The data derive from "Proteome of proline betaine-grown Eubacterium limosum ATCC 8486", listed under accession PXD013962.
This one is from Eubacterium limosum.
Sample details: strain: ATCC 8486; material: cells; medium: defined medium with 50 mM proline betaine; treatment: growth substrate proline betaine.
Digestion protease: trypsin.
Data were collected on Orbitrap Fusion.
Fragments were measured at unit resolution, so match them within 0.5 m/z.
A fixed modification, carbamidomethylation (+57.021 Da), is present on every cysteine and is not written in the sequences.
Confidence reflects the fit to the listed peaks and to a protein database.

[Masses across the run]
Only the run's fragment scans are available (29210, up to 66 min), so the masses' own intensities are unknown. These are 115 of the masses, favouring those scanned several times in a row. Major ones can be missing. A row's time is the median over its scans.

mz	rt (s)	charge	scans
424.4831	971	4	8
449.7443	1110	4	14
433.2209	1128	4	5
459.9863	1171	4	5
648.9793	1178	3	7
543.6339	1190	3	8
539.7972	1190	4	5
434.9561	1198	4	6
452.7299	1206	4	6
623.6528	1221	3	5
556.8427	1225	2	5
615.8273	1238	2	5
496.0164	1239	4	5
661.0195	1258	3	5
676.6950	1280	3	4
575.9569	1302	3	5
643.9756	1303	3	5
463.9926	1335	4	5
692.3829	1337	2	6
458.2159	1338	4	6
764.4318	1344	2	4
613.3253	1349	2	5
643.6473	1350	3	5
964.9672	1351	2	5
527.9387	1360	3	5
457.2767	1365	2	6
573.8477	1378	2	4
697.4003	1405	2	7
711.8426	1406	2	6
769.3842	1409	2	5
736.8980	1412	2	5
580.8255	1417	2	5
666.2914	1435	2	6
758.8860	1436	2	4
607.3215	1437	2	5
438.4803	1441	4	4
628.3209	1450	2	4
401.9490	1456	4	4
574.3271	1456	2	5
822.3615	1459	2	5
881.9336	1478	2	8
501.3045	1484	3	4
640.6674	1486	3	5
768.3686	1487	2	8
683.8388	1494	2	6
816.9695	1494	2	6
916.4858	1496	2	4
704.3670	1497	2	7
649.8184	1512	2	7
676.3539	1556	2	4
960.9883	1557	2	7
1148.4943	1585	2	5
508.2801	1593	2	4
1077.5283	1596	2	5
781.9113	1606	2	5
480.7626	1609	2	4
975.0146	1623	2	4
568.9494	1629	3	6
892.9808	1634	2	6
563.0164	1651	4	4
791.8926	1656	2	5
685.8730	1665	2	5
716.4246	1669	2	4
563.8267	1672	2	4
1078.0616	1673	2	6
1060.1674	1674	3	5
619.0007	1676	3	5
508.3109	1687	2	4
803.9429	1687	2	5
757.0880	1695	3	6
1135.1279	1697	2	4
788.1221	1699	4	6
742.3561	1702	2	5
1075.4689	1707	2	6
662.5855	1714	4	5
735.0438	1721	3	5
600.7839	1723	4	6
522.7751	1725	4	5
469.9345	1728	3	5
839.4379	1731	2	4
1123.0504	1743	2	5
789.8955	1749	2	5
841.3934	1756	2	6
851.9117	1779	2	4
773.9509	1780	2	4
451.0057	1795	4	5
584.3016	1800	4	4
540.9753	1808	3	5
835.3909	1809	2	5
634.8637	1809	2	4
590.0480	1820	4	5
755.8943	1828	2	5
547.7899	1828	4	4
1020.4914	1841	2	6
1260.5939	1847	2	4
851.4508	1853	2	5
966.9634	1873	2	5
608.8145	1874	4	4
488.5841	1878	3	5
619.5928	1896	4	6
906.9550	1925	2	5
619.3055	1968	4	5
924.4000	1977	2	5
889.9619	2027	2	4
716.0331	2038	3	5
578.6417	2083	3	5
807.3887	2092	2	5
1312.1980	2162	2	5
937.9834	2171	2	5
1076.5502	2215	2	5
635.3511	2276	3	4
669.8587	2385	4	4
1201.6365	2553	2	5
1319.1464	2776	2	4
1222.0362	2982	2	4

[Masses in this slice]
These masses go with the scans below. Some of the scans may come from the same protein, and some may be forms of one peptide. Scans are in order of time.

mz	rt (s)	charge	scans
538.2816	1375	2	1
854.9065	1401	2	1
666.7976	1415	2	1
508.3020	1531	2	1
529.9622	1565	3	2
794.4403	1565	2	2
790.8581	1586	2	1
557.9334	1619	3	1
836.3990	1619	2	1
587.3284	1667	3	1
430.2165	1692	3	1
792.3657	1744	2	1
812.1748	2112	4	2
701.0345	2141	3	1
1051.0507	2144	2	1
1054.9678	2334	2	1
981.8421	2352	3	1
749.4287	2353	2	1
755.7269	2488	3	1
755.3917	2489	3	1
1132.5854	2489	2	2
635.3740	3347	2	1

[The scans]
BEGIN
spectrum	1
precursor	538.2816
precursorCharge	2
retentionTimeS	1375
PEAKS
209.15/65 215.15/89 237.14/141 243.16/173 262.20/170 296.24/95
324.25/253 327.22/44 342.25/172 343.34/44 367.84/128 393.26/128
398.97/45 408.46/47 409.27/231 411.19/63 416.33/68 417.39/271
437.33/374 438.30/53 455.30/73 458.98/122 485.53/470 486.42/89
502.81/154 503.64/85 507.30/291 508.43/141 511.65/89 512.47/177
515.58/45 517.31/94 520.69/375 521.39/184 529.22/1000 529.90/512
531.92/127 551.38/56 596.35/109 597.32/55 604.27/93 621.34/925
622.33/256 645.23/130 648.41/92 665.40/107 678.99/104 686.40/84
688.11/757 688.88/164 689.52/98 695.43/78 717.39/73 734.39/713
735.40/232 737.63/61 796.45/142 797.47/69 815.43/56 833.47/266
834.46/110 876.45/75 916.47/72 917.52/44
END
Possible identities:
* ELVINNMSR, 99%
Source protein: Helix-turn-helix transcriptional regulator (B2M23_18825, A0AAC9QXM9)
Peak labels:
a2: 215.15
b2: 243.16
y2: 262.20
b3-H2O: 324.25
b3: 342.25
y6++: 367.84
y3: 393.26
y7++: 417.39
b4-H2O: 437.33
b4-H2O isotope: 438.30
b4: 455.30
y4: 507.30
precursor-H2O++: 529.22
b5-H2O: 551.38
y5-NH3: 604.27
y5: 621.34
y5 isotope: 622.33
b6-H2O: 665.40
y6-NH3: 717.39
y6: 734.39
y6 isotope: 735.40
b7-H2O: 796.45
y7-H2O: 815.43
y7: 833.47
y7 isotope: 834.46

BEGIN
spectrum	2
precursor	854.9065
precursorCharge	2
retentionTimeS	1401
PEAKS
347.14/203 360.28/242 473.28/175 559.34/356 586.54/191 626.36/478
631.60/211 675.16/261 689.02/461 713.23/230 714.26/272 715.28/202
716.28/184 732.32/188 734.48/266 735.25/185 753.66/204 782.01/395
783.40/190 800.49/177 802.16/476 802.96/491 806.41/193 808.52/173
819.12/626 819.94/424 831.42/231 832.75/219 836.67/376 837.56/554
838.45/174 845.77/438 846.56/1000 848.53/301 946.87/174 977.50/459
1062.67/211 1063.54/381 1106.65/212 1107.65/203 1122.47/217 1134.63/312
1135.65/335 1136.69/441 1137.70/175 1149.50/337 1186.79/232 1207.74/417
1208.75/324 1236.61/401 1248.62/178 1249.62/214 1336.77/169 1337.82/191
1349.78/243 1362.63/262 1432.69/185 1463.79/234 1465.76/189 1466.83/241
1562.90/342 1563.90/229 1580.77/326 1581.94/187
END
Possible identities:
* KDEETEENFNINVK, 99%
Source protein: Helix-turn-helix transcriptional regulator (B2M23_18825, A0AAC9QXM9)
Peak labels:
y3: 360.28
y4: 473.28
b6-H2O: 714.26
b6: 732.32
y6: 734.48
b13++ or y13-H2O++: 782.01
y7-NH3: 831.42
precursor-H2O++: 845.77
y7: 848.53
y8: 977.50
y9: 1106.65
b9: 1122.47
y10: 1207.74
y10 isotope: 1208.75
b10: 1236.61
y11: 1336.77
b11: 1349.78
b12: 1463.79
y12: 1465.76
b13: 1562.90
b13 isotope: 1563.90
y13: 1580.77
y13 isotope: 1581.94

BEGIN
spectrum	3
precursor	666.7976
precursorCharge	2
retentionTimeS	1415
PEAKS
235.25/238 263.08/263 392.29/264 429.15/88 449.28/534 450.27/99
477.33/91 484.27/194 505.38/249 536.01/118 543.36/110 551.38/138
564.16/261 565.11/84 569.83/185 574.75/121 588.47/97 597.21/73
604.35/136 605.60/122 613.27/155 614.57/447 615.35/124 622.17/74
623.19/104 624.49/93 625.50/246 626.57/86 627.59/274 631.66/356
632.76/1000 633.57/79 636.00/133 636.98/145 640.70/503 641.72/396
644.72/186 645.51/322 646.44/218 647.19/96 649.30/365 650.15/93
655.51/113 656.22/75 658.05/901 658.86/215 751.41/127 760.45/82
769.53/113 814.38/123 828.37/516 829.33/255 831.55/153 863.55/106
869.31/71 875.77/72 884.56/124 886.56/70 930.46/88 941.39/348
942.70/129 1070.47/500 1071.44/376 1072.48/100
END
Possible identities:
* YVELYTDGGCR, 99%
Source protein: ribonuclease H (PTZ04_20035, A0ABT5UW17)
Peak labels:
a2: 235.25
b2: 263.08
y3 or b3: 392.29
y4: 449.28
y4 isotope: 450.27
a4: 477.33
b4: 505.38
y9++: 536.01
y5: 564.16
y5 isotope: 565.11
precursor-H2O++: 658.05
b6-H2O: 751.41
b6: 769.53
y7: 828.37
y7 isotope: 829.33
b7: 884.56
y8: 941.39
y9: 1070.47
y9 isotope: 1071.44

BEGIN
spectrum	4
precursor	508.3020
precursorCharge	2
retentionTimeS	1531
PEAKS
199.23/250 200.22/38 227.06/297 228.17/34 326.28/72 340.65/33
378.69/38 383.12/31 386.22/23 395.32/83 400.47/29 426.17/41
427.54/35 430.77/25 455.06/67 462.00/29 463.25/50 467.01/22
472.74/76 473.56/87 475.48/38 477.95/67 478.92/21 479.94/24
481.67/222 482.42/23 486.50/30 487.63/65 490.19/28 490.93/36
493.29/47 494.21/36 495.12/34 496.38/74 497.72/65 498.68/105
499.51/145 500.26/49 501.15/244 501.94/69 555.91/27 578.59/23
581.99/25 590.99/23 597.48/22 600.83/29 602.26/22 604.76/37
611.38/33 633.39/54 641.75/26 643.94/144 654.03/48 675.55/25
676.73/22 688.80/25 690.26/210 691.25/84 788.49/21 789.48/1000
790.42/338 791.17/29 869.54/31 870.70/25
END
Possible identities:
* IIVGGGLMQK, 99%
Source protein: Methionine synthase (B2M23_12295, A0AAC9W3N5)
Peak labels:
a2: 199.23
b2: 227.06
b3: 326.28
y8++: 395.32
precursor-H2O++: 499.51
y4-H2O: 501.15
y6: 633.39
y7: 690.26
y7 isotope: 691.25
y8: 789.48
y8 isotope: 790.42
b9: 869.54

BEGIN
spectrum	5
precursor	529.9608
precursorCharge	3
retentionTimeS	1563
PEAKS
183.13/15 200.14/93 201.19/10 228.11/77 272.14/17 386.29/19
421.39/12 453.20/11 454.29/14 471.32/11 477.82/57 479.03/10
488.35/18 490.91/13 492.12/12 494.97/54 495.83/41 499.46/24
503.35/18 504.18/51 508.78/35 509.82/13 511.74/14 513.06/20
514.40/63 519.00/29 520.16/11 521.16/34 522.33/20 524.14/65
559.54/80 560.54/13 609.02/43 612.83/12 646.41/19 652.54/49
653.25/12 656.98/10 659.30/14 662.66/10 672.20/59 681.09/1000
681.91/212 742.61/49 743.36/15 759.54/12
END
Possible identities:
* NIGSVYLPCKPAIR, 90%
Source protein: Oxidoreductase (B2M23_13530, A0AAC9QVQ8)
Peak labels:
a2: 200.14
b2: 228.11
y8++: 477.82
precursor-H2O+++: 524.14
y9++: 559.54
y10++: 609.02
y11++: 652.54
y12++: 681.09

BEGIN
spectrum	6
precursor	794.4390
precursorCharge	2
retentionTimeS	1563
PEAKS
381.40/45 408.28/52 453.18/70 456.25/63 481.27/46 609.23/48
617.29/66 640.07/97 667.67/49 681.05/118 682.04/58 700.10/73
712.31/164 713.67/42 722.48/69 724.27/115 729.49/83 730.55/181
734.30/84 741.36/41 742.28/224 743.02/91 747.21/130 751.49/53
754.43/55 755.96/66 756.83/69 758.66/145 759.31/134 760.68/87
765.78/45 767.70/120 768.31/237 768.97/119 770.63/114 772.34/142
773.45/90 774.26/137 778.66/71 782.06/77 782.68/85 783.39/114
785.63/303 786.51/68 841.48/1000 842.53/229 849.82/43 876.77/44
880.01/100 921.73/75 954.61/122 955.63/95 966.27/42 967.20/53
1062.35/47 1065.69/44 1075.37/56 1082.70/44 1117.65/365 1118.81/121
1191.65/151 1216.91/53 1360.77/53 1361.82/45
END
Possible identities:
* NIGSVYLPCKPAIR, 90%
Source protein: Oxidoreductase (B2M23_13530, A0AAC9QVQ8)
Peak labels:
b5-H2O: 453.18
y4: 456.25
b6-NH3: 617.29
y12++: 681.05
b7-H2O: 729.49
b7: 747.21
precursor-H2O++: 785.63
y7: 841.48
y7 isotope: 842.53
y8: 954.61
y8 isotope: 955.63
y9: 1117.65
y9 isotope: 1118.81
y12: 1360.77
y12 isotope: 1361.82

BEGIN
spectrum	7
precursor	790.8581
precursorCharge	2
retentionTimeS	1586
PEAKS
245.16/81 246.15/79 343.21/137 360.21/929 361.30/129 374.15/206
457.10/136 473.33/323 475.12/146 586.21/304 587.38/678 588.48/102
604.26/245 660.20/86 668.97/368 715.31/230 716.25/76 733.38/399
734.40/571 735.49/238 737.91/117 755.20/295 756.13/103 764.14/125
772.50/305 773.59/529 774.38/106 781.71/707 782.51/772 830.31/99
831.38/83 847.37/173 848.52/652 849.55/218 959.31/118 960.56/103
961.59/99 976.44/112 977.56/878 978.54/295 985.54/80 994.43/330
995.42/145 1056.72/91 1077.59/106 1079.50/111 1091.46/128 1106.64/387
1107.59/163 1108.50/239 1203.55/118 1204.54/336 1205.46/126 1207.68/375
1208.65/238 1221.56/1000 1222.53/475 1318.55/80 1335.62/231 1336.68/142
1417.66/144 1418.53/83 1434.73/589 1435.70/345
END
Compared with scan 2, the neutral mass is about 128.10 Da lighter. The peaks in common include that scan's y3, y4, y6, y7, y8, y9, y10 and y11. Shifted by that mass: that scan's b6 to 604.26 (b5 here), b9 to 994.43 (b8 here), b10 to 1108.50 (b9 here), b11 to 1221.56 (b10 here), b12 to 1335.62 (b11 here).
Possible identities:
* DEETEENFNINVK, 99%
Source protein: Helix-turn-helix transcriptional regulator (B2M23_18825, A0AAC9QXM9)
Peak labels:
b2: 245.16
y3-NH3: 343.21
y3: 360.21
y3 isotope: 361.30
b3: 374.15
y4: 473.33
b4: 475.12
b5-H2O: 586.21
y5: 587.38
y5 isotope: 588.48
b5: 604.26
y11++: 668.97
b6-H2O: 715.31
b6 or y12++: 733.38
y6: 734.40
y6 isotope: 735.49
precursor-H2O++: 781.71
b7-NH3: 830.31
b7: 847.37
y7: 848.52
y7 isotope: 849.55
b8-H2O: 976.44
y8: 977.56
y8 isotope: 978.54
b8: 994.43
b8 isotope: 995.42
b9-NH3: 1091.46
y9: 1106.64
y9 isotope: 1107.59
b9: 1108.50
b10-H2O: 1203.55
b10-NH3: 1204.54
b10-NH3 isotope: 1205.46
y10: 1207.68
y10 isotope: 1208.65
b10: 1221.56
b10 isotope: 1222.53
b11-NH3: 1318.55
b11: 1335.62
y11: 1336.68
b12-NH3: 1417.66
b12-NH3 isotope: 1418.53
b12: 1434.73
b12 isotope: 1435.70

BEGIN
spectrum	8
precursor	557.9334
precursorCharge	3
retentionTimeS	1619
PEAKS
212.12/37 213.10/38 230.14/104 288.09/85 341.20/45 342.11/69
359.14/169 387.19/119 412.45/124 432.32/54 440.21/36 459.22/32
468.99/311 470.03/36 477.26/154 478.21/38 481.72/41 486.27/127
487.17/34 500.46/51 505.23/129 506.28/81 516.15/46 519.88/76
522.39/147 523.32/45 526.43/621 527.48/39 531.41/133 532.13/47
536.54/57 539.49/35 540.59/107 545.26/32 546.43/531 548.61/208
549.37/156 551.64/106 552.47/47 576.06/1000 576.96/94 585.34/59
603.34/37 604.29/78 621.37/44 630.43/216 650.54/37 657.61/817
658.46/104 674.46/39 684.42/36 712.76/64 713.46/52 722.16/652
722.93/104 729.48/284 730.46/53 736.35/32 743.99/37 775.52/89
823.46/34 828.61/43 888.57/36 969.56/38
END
Possible identities:
* DNEYVDIPHEALEK, 90%
Source protein: Sirohydrochlorin cobaltochelatase (B2M23_11565, A0AAC9QV71)
Peak labels:
b2-H2O: 212.12
b2-NH3: 213.10
b2: 230.14
b3-H2O: 341.20
b3-NH3: 342.11
b3: 359.14
y7++: 412.45
y8++: 468.99
b4-NH3: 505.23
b4: 522.39
b4 isotope: 523.32
y9++: 526.43
y10++: 576.06
b5-H2O: 603.34
b5-NH3: 604.29
b5: 621.37
y11++: 657.61
y12++: 722.16
b6: 736.35
y7: 823.46

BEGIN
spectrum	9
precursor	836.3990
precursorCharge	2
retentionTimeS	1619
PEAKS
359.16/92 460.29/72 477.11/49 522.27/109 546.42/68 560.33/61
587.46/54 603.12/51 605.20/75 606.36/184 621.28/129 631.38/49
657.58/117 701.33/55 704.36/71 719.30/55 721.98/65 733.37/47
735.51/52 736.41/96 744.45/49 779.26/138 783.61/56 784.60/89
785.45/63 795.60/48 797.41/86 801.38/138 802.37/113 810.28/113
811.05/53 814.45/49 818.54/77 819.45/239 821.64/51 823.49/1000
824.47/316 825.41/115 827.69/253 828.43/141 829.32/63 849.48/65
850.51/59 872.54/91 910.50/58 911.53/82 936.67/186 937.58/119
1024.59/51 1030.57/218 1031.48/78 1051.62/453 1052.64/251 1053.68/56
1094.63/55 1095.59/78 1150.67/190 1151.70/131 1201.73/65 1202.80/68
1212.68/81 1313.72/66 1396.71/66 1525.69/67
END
Same neutral mass as scan 8, in a different charge state and at about the same time. Recurring here: scan 8's b3, b4, b5, b6, y7, y11++ and y12++.
Possible identities:
* DNEYVDIPHEALEK, 99%
Source protein: Sirohydrochlorin cobaltochelatase (B2M23_11565, A0AAC9QV71)
Peak labels:
b3: 359.16
y4: 460.29
b4: 522.27
b5: 621.28
y11++: 657.58
b6-NH3: 719.30
y12++: 721.98
b6: 736.41
y13++: 779.26
y7: 823.49
y7 isotope: 824.47
precursor-H2O++: 827.69
b7: 849.48
y8: 936.67
y8 isotope: 937.58
y9: 1051.62
y9 isotope: 1052.64
y10: 1150.67
y10 isotope: 1151.70
b10: 1212.68
y11: 1313.72
b12: 1396.71
b13: 1525.69

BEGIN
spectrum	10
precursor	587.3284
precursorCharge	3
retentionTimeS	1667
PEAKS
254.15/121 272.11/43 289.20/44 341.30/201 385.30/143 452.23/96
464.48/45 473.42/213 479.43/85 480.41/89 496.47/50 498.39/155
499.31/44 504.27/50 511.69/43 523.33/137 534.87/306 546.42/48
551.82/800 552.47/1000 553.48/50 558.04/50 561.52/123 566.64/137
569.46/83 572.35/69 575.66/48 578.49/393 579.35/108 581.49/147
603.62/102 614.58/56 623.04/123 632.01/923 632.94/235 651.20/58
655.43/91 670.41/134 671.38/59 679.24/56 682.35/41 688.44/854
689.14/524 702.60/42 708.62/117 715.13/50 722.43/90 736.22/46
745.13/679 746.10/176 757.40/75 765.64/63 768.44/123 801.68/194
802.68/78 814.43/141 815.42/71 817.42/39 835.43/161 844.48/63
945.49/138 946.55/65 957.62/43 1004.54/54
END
Possible identities:
* GTILIGTIHGDLHDIGK, 99%
Source protein: Methionine synthase (B2M23_12295, A0AAC9W3N5)
Peak labels:
b3-H2O: 254.15
b3: 272.11
b4 or b8++: 385.30
b10-H2O++: 473.42
b5-H2O: 480.41
y9++: 496.47
b5: 498.39
b5 isotope: 499.31
y15+++: 534.87
y5: 569.46
precursor-H2O+++: 581.49
y11++: 603.62
y12-H2O++: 623.04
y12++: 632.01
y6: 682.35
y13++: 688.44
b14++: 722.43
y14++: 745.13
y15++: 801.68
b10-H2O: 945.49
b10-H2O isotope: 946.55

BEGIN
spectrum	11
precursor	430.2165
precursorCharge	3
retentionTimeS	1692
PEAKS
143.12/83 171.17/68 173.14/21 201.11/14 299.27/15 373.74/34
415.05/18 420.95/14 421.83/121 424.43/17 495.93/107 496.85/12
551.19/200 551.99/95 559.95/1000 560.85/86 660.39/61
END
Possible identities:
* GIQDMFLEHAK, 60%
Source protein: Sirohydrochlorin cobaltochelatase (B2M23_11565, A0AAC9QV71), if the peptide is right
Peak labels:
a2: 143.12
b2: 171.17
y9+++: 373.74
y8++: 495.93
y9-H2O++ or y9-NH3++: 551.19
y9++: 559.95

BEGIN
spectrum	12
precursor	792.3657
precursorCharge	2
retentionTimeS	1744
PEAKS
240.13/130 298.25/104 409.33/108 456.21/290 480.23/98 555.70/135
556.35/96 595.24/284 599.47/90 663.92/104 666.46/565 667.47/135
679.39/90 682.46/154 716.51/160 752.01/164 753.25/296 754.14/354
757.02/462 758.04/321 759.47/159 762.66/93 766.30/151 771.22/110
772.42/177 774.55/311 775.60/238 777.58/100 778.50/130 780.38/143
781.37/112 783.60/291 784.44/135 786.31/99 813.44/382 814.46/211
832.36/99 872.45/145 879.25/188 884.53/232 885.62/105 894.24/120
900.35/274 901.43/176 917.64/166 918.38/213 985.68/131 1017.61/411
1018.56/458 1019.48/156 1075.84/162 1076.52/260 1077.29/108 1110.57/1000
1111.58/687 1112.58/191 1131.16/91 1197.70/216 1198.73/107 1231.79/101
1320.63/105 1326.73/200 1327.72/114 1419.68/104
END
Possible identities:
* EQESPEAFADAYVK, 99%
Source protein: Methionine synthase (B2M23_12295, A0AAC9W3N5)
Peak labels:
b2-H2O: 240.13
y3: 409.33
b4-H2O: 456.21
y4: 480.23
y5: 595.24
y11++: 599.47
y12++: 663.92
y6: 666.46
y6 isotope: 667.47
b6-H2O: 682.46
b7-H2O: 753.25
b7: 771.22
precursor-H2O++: 783.60
y7: 813.44
y7 isotope: 814.46
y8: 884.53
y8 isotope: 885.62
b8-H2O: 900.35
b8: 918.38
y10: 1110.57
y10 isotope: 1111.58
y11: 1197.70
y11 isotope: 1198.73
b12-H2O: 1320.63
y12: 1326.73
y12 isotope: 1327.72
b13-H2O: 1419.68

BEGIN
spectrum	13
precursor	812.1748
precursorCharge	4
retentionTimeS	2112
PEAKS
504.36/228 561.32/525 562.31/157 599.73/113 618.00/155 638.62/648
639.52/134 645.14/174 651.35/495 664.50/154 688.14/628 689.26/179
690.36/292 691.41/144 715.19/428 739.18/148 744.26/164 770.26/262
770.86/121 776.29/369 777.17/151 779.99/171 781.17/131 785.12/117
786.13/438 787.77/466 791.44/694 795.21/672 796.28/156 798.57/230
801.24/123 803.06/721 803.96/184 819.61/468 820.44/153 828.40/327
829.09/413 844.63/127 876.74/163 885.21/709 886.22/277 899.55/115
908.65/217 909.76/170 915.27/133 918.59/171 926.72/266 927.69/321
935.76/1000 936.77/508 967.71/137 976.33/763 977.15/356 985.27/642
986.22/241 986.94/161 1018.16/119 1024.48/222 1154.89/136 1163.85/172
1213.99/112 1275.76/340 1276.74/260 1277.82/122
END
Possible identities: no reliable match

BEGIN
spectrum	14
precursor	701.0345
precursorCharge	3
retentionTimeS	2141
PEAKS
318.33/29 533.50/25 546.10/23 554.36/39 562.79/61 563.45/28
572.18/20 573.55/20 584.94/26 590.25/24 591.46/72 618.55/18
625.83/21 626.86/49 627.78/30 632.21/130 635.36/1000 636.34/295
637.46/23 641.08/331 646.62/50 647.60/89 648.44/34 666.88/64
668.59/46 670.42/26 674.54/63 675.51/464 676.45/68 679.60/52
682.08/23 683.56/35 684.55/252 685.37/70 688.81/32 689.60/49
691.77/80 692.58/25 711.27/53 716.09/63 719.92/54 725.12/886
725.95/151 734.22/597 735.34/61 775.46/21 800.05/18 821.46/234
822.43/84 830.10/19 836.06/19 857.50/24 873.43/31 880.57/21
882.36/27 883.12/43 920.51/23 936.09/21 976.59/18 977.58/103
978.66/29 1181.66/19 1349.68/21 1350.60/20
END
Possible identities:
* GTIWHVADMLGVSVPTVYR, 99%
Source protein: Helix-turn-helix transcriptional regulator (B2M23_18825, A0AAC9QXM9)
Peak labels:
y5++: 318.33
y10++: 546.10
b10++: 562.79
b11++: 591.46
y5: 635.36
y5 isotope: 636.34
b12++: 641.08
b13-H2O++: 675.51
b13++: 684.55
b14-H2O++: 725.12
b14++ or y6: 734.22
y7: 821.46
b8: 880.57
y8: 920.51
y9: 977.58
y9 isotope: 978.66
b11: 1181.66
b13-H2O: 1349.68
b13-H2O isotope: 1350.60

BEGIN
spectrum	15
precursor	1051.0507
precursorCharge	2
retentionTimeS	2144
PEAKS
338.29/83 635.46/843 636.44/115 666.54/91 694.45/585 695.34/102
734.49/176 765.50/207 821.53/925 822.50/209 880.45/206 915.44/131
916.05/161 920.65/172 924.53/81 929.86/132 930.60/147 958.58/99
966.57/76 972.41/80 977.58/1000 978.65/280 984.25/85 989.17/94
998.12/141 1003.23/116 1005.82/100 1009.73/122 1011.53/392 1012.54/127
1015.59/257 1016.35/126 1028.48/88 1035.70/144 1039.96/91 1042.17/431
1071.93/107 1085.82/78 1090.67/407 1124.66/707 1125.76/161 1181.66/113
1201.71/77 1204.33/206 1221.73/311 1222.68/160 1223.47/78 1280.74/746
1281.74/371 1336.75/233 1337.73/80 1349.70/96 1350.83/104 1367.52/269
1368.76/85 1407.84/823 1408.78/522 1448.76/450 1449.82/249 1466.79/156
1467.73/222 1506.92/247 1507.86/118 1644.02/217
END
Same neutral mass as scan 14, at another charge and at about the same time. Shared peaks include that scan's b8, b11, y5, y7, y8 and y9.
Possible identities:
* GTIWHVADMLGVSVPTVYR, 99%
Source protein: Helix-turn-helix transcriptional regulator (B2M23_18825, A0AAC9QXM9)
Peak labels:
y2: 338.29
y5: 635.46
y5 isotope: 636.44
a6: 666.54
b6: 694.45
b6 isotope: 695.34
y6: 734.49
b7: 765.50
y7: 821.53
y7 isotope: 822.50
b8: 880.45
y8: 920.65
y17++: 972.41
y9: 977.58
y9 isotope: 978.65
b9: 1011.53
b9 isotope: 1012.54
precursor-H2O++: 1042.17
y10: 1090.67
b10: 1124.66
b10 isotope: 1125.76
b11: 1181.66
y11: 1221.73
y11 isotope: 1222.68
b12: 1280.74
b12 isotope: 1281.74
y12: 1336.75
y12 isotope: 1337.73
b13-H2O: 1349.70
y13: 1407.84
y13 isotope: 1408.78
b14-H2O: 1448.76
b14-H2O isotope: 1449.82
b14: 1466.79
y14: 1506.92
y14 isotope: 1507.86
y15: 1644.02

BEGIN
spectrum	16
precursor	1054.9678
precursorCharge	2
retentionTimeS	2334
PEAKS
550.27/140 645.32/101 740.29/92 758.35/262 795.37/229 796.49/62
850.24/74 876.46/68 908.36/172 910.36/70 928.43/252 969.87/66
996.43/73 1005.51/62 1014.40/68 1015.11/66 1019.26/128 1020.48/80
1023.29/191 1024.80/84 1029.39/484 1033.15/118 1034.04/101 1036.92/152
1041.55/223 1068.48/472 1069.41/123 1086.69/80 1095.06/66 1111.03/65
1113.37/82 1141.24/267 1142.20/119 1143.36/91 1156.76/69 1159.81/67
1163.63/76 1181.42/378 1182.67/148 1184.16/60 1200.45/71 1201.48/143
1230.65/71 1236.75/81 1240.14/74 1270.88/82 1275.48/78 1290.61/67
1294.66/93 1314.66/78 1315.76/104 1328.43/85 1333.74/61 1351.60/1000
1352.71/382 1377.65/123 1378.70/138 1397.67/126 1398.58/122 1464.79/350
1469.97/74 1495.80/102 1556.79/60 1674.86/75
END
Possible identities:
* DDDGELIGLLCLNMDCQK, 99%
Source protein: Helix-turn-helix transcriptional regulator (B2M23_18825, A0AAC9QXM9)
Peak labels:
y4: 550.27
b6: 645.32
b7-H2O: 740.29
b7: 758.35
y6: 795.37
y6 isotope: 796.49
y7: 908.36
b9-H2O: 910.36
b9: 928.43
b10: 1041.55
y8: 1068.48
y8 isotope: 1069.41
y9-H2O: 1163.63
y9: 1181.42
b11: 1201.48
y10: 1294.66
b12: 1314.66
y11-H2O: 1333.74
y11: 1351.60
y11 isotope: 1352.71
y12: 1464.79
b15: 1674.86

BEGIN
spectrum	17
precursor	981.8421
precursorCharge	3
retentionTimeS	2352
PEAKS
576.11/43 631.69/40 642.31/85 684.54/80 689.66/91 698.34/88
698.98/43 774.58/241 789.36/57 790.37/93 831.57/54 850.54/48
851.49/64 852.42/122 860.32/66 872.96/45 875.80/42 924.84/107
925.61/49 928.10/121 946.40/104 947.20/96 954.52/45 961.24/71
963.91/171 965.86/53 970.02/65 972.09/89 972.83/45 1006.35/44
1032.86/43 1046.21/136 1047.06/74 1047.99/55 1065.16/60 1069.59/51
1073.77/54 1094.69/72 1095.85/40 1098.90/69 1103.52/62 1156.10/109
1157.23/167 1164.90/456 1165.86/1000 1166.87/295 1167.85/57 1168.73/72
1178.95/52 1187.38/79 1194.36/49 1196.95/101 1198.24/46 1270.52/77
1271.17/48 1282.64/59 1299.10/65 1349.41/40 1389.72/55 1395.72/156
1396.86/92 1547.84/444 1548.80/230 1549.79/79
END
Possible identities: no reliable match

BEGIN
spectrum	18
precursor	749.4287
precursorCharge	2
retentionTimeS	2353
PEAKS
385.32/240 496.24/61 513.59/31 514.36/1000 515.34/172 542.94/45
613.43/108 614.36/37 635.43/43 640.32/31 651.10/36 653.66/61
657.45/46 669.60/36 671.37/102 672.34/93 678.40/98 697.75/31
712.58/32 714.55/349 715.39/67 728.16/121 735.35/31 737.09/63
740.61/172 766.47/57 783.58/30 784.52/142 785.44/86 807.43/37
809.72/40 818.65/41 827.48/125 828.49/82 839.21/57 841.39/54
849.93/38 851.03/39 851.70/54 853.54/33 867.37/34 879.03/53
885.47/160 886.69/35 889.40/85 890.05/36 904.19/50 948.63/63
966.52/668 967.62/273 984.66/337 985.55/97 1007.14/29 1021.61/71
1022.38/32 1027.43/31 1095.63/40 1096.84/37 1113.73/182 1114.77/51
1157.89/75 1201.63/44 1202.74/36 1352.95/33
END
Possible identities:
* DILESLITVEPLR, 99%
Source protein: Helix-turn-helix transcriptional regulator (B2M23_18825, A0AAC9QXM9)
Peak labels:
y3: 385.32
y4: 514.36
y4 isotope: 515.34
y5: 613.43
y5 isotope: 614.36
y11++: 635.43
b6: 671.37
y6: 714.55
y6 isotope: 715.39
precursor-H2O++: 740.61
b7-H2O: 766.47
b7: 784.52
b7 isotope: 785.44
y7: 827.48
y7 isotope: 828.49
b8: 885.47
b9-H2O: 966.52
b9-H2O isotope: 967.62
b9: 984.66
b9 isotope: 985.55
b10-H2O: 1095.63
b10: 1113.73
b10 isotope: 1114.77

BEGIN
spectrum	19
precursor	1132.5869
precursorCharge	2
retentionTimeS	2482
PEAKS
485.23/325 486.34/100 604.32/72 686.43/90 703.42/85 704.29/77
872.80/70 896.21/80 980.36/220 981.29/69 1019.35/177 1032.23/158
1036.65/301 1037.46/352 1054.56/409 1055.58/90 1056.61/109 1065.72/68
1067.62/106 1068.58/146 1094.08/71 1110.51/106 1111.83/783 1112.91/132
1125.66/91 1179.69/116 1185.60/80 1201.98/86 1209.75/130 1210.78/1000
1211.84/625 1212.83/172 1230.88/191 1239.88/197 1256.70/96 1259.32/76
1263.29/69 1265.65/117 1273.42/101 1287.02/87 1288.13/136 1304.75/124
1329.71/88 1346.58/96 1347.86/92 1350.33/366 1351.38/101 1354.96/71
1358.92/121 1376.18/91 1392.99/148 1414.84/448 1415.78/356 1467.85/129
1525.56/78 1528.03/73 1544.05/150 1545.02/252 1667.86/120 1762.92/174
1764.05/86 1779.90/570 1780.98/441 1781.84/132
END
Possible identities:
* NAFMGTVEGFPSLSDIIPQLK, 90%
Source protein: Sirohydrochlorin cobaltochelatase (B2M23_11565, A0AAC9QV71)
Peak labels:
y4: 485.23
y4 isotope: 486.34
b6-H2O: 604.32
b7-H2O: 703.42
y16++: 872.80
b10-NH3: 1037.46
b10: 1054.56
b10 isotope: 1055.58
y11: 1210.78
y11 isotope: 1211.84
y13: 1414.84
y13 isotope: 1415.78
b17-NH3: 1762.92
b17-NH3 isotope: 1764.05
b17: 1779.90
b17 isotope: 1780.98

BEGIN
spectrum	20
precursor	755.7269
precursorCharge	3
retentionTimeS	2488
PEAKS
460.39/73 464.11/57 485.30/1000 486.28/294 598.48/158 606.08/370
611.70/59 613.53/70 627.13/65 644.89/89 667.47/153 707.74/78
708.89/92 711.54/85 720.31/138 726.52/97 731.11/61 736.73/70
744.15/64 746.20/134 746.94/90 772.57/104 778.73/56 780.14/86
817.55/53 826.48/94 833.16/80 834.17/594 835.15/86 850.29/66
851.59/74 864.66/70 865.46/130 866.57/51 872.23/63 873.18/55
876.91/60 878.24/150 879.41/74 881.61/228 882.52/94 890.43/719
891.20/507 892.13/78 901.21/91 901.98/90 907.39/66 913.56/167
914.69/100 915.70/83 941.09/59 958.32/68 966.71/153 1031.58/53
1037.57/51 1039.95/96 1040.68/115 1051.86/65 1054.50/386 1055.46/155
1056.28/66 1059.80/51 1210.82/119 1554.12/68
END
Possible identities:
* NAFMGTVEGFPSLSDIIPQLK via the M+1 peak, 99%
Source protein: Sirohydrochlorin cobaltochelatase (B2M23_11565, A0AAC9QV71)
Peak labels:
b4: 464.11
y4: 485.30
y4 isotope: 486.28
y5: 598.48
y11++: 606.08
b13-H2O++: 667.47
y6: 711.54
b14++: 720.31
y14++: 772.57
y7: 826.48
b16++: 834.17
b8: 850.29
b17-H2O++: 881.61
b17++: 890.43
y17++: 901.21
b9: 907.39
y8: 913.56
y8 isotope: 914.69
y18++: 966.71
y19++: 1039.95
b10: 1054.50
b10 isotope: 1055.46
b20++: 1059.80
y11: 1210.82

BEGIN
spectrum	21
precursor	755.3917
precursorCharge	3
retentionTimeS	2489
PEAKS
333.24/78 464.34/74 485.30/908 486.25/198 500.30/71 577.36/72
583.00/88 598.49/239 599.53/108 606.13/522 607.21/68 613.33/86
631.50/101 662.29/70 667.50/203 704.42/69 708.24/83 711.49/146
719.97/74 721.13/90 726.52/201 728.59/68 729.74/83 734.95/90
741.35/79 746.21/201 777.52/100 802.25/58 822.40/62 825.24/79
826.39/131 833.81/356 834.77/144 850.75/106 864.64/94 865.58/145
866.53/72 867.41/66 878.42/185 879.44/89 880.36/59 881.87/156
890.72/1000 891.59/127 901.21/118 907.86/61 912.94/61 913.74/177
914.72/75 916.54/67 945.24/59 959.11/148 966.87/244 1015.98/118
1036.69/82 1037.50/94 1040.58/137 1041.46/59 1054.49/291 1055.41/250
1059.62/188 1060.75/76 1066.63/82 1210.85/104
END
Same neutral mass as scan 19, at another charge and at about the same time. Shared peaks include scan 19's b10, y4 and y11.
Possible identities:
* NAFMGTVEGFPSLSDIIPQLK, 99%
Source protein: Sirohydrochlorin cobaltochelatase (B2M23_11565, A0AAC9QV71)
Peak labels:
b3: 333.24
b4: 464.34
y4: 485.30
y4 isotope: 486.25
y5: 598.49
y5 isotope: 599.53
y11++: 606.13
b13-H2O++: 667.50
b7-NH3: 704.42
y13++: 708.24
y6: 711.49
b14++: 719.97
b15++: 777.52
y7: 826.39
b16++: 833.81
b17++: 890.72
y17++: 901.21
y8: 913.74
y8 isotope: 914.72
y18++: 966.87
b10: 1054.49
b20++: 1059.62
y11: 1210.85

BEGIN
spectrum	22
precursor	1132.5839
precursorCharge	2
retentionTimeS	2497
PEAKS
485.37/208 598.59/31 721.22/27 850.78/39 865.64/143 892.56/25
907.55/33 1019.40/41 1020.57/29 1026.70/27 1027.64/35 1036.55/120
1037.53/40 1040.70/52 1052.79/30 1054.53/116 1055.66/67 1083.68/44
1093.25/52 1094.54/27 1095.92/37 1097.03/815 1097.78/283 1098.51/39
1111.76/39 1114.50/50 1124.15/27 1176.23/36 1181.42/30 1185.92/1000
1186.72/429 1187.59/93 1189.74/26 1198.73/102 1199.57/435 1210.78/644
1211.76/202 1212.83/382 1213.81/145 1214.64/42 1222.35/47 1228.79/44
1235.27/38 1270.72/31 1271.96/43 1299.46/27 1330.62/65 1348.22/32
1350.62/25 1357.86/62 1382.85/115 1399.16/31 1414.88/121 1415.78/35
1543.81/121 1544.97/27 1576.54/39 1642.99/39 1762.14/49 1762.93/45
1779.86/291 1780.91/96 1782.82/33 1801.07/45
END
The same neutral mass as scan 21, in a different charge state and at about the same time. Shared peaks include scan 21's b10, y4, y5 and y11.
Possible identities:
* NAFMGTVEGFPSLSDIIPQLK, 90%
Source protein: Sirohydrochlorin cobaltochelatase (B2M23_11565, A0AAC9QV71)
Peak labels:
y4: 485.37
y5: 598.59
b9: 907.55
y9: 1026.70
b10-H2O: 1036.55
b10: 1054.53
b10 isotope: 1055.66
y11: 1210.78
y11 isotope: 1211.76
y12: 1357.86
y13: 1414.88
y13 isotope: 1415.78
y14: 1543.81
y14 isotope: 1544.97
y15: 1642.99
b17: 1779.86
b17 isotope: 1780.91
y17: 1801.07

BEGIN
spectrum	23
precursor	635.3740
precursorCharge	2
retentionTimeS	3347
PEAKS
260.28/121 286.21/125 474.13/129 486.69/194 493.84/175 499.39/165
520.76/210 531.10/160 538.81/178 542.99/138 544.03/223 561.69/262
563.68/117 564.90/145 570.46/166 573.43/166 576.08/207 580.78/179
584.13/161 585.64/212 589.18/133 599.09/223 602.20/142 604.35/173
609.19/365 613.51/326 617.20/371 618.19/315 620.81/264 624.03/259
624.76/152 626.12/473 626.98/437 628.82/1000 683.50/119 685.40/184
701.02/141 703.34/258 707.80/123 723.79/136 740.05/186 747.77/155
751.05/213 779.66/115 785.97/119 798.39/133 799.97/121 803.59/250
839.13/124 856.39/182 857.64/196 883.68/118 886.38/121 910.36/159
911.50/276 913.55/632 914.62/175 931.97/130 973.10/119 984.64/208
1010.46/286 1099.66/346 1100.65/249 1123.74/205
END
Possible identities:
* ALSDKGVEIPLK, 99%
Source protein: Alanine racemase (B2M23_06020, A0AAC9QT11)
Peak labels:
y2: 260.28
precursor-H2O++: 626.12
y8: 883.68
b9: 913.55
b9 isotope: 914.62
b10: 1010.46
b11: 1123.74

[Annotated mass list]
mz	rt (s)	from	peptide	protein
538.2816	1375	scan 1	ELVINNMSR	Helix-turn-helix transcriptional regulator (A0AAC9QXM9)
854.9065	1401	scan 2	KDEETEENFNINVK	Helix-turn-helix transcriptional regulator (A0AAC9QXM9)
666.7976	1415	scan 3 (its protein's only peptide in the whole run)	YVELYTDGGCR	ribonuclease H (A0ABT5UW17) (rests on one peptide)
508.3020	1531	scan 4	IIVGGGLMQK	Methionine synthase (A0AAC9W3N5)
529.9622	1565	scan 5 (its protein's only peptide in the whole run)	NIGSVYLPCKPAIR	Oxidoreductase (A0AAC9QVQ8) (rests on one peptide)
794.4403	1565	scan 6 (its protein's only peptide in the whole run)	NIGSVYLPCKPAIR	Oxidoreductase (A0AAC9QVQ8) (rests on one peptide)
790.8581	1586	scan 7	DEETEENFNINVK	Helix-turn-helix transcriptional regulator (A0AAC9QXM9)
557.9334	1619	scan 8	DNEYVDIPHEALEK	Sirohydrochlorin cobaltochelatase (A0AAC9QV71)
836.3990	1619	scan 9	DNEYVDIPHEALEK	Sirohydrochlorin cobaltochelatase (A0AAC9QV71)
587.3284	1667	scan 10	GTILIGTIHGDLHDIGK	Methionine synthase (A0AAC9W3N5)
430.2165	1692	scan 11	GIQDMFLEHAK (uncertain)	Sirohydrochlorin cobaltochelatase (A0AAC9QV71), if the peptide is right
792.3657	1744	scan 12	EQESPEAFADAYVK	Methionine synthase (A0AAC9W3N5)
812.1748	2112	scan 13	unlabelled	-
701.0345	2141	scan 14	GTIWHVADMLGVSVPTVYR	Helix-turn-helix transcriptional regulator (A0AAC9QXM9)
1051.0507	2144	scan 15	GTIWHVADMLGVSVPTVYR	Helix-turn-helix transcriptional regulator (A0AAC9QXM9)
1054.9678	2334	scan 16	DDDGELIGLLCLNMDCQK	Helix-turn-helix transcriptional regulator (A0AAC9QXM9)
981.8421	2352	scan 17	unlabelled	-
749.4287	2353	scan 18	DILESLITVEPLR	Helix-turn-helix transcriptional regulator (A0AAC9QXM9)
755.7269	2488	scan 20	NAFMGTVEGFPSLSDIIPQLK via the M+1 peak	Sirohydrochlorin cobaltochelatase (A0AAC9QV71)
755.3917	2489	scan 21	NAFMGTVEGFPSLSDIIPQLK	Sirohydrochlorin cobaltochelatase (A0AAC9QV71)
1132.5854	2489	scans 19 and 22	NAFMGTVEGFPSLSDIIPQLK	Sirohydrochlorin cobaltochelatase (A0AAC9QV71)
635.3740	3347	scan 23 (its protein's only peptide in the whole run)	ALSDKGVEIPLK	Alanine racemase (A0AAC9QT11) (rests on one peptide)

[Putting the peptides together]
- Scans 1, 2, 7, 14, 15, 16 and 18: 6 peptides of Helix-turn-helix transcriptional regulator (B2M23_18825, A0AAC9QXM9). These scans cover residues 95-112, 118-153 and 187-205 of its 215 residues.
- Scans 4, 10 and 12: 3 peptides of Methionine synthase (B2M23_12295, A0AAC9W3N5). These scans cover residues 97-113 and 182-205 of its 223 residues.
- Scans 8, 9, 19, 20, 21 and 22: 2 peptides of Sirohydrochlorin cobaltochelatase (B2M23_11565, A0AAC9QV71). These scans cover residues 56-69 and 170-190 of its 264 residues. Scan 11 may belong here too.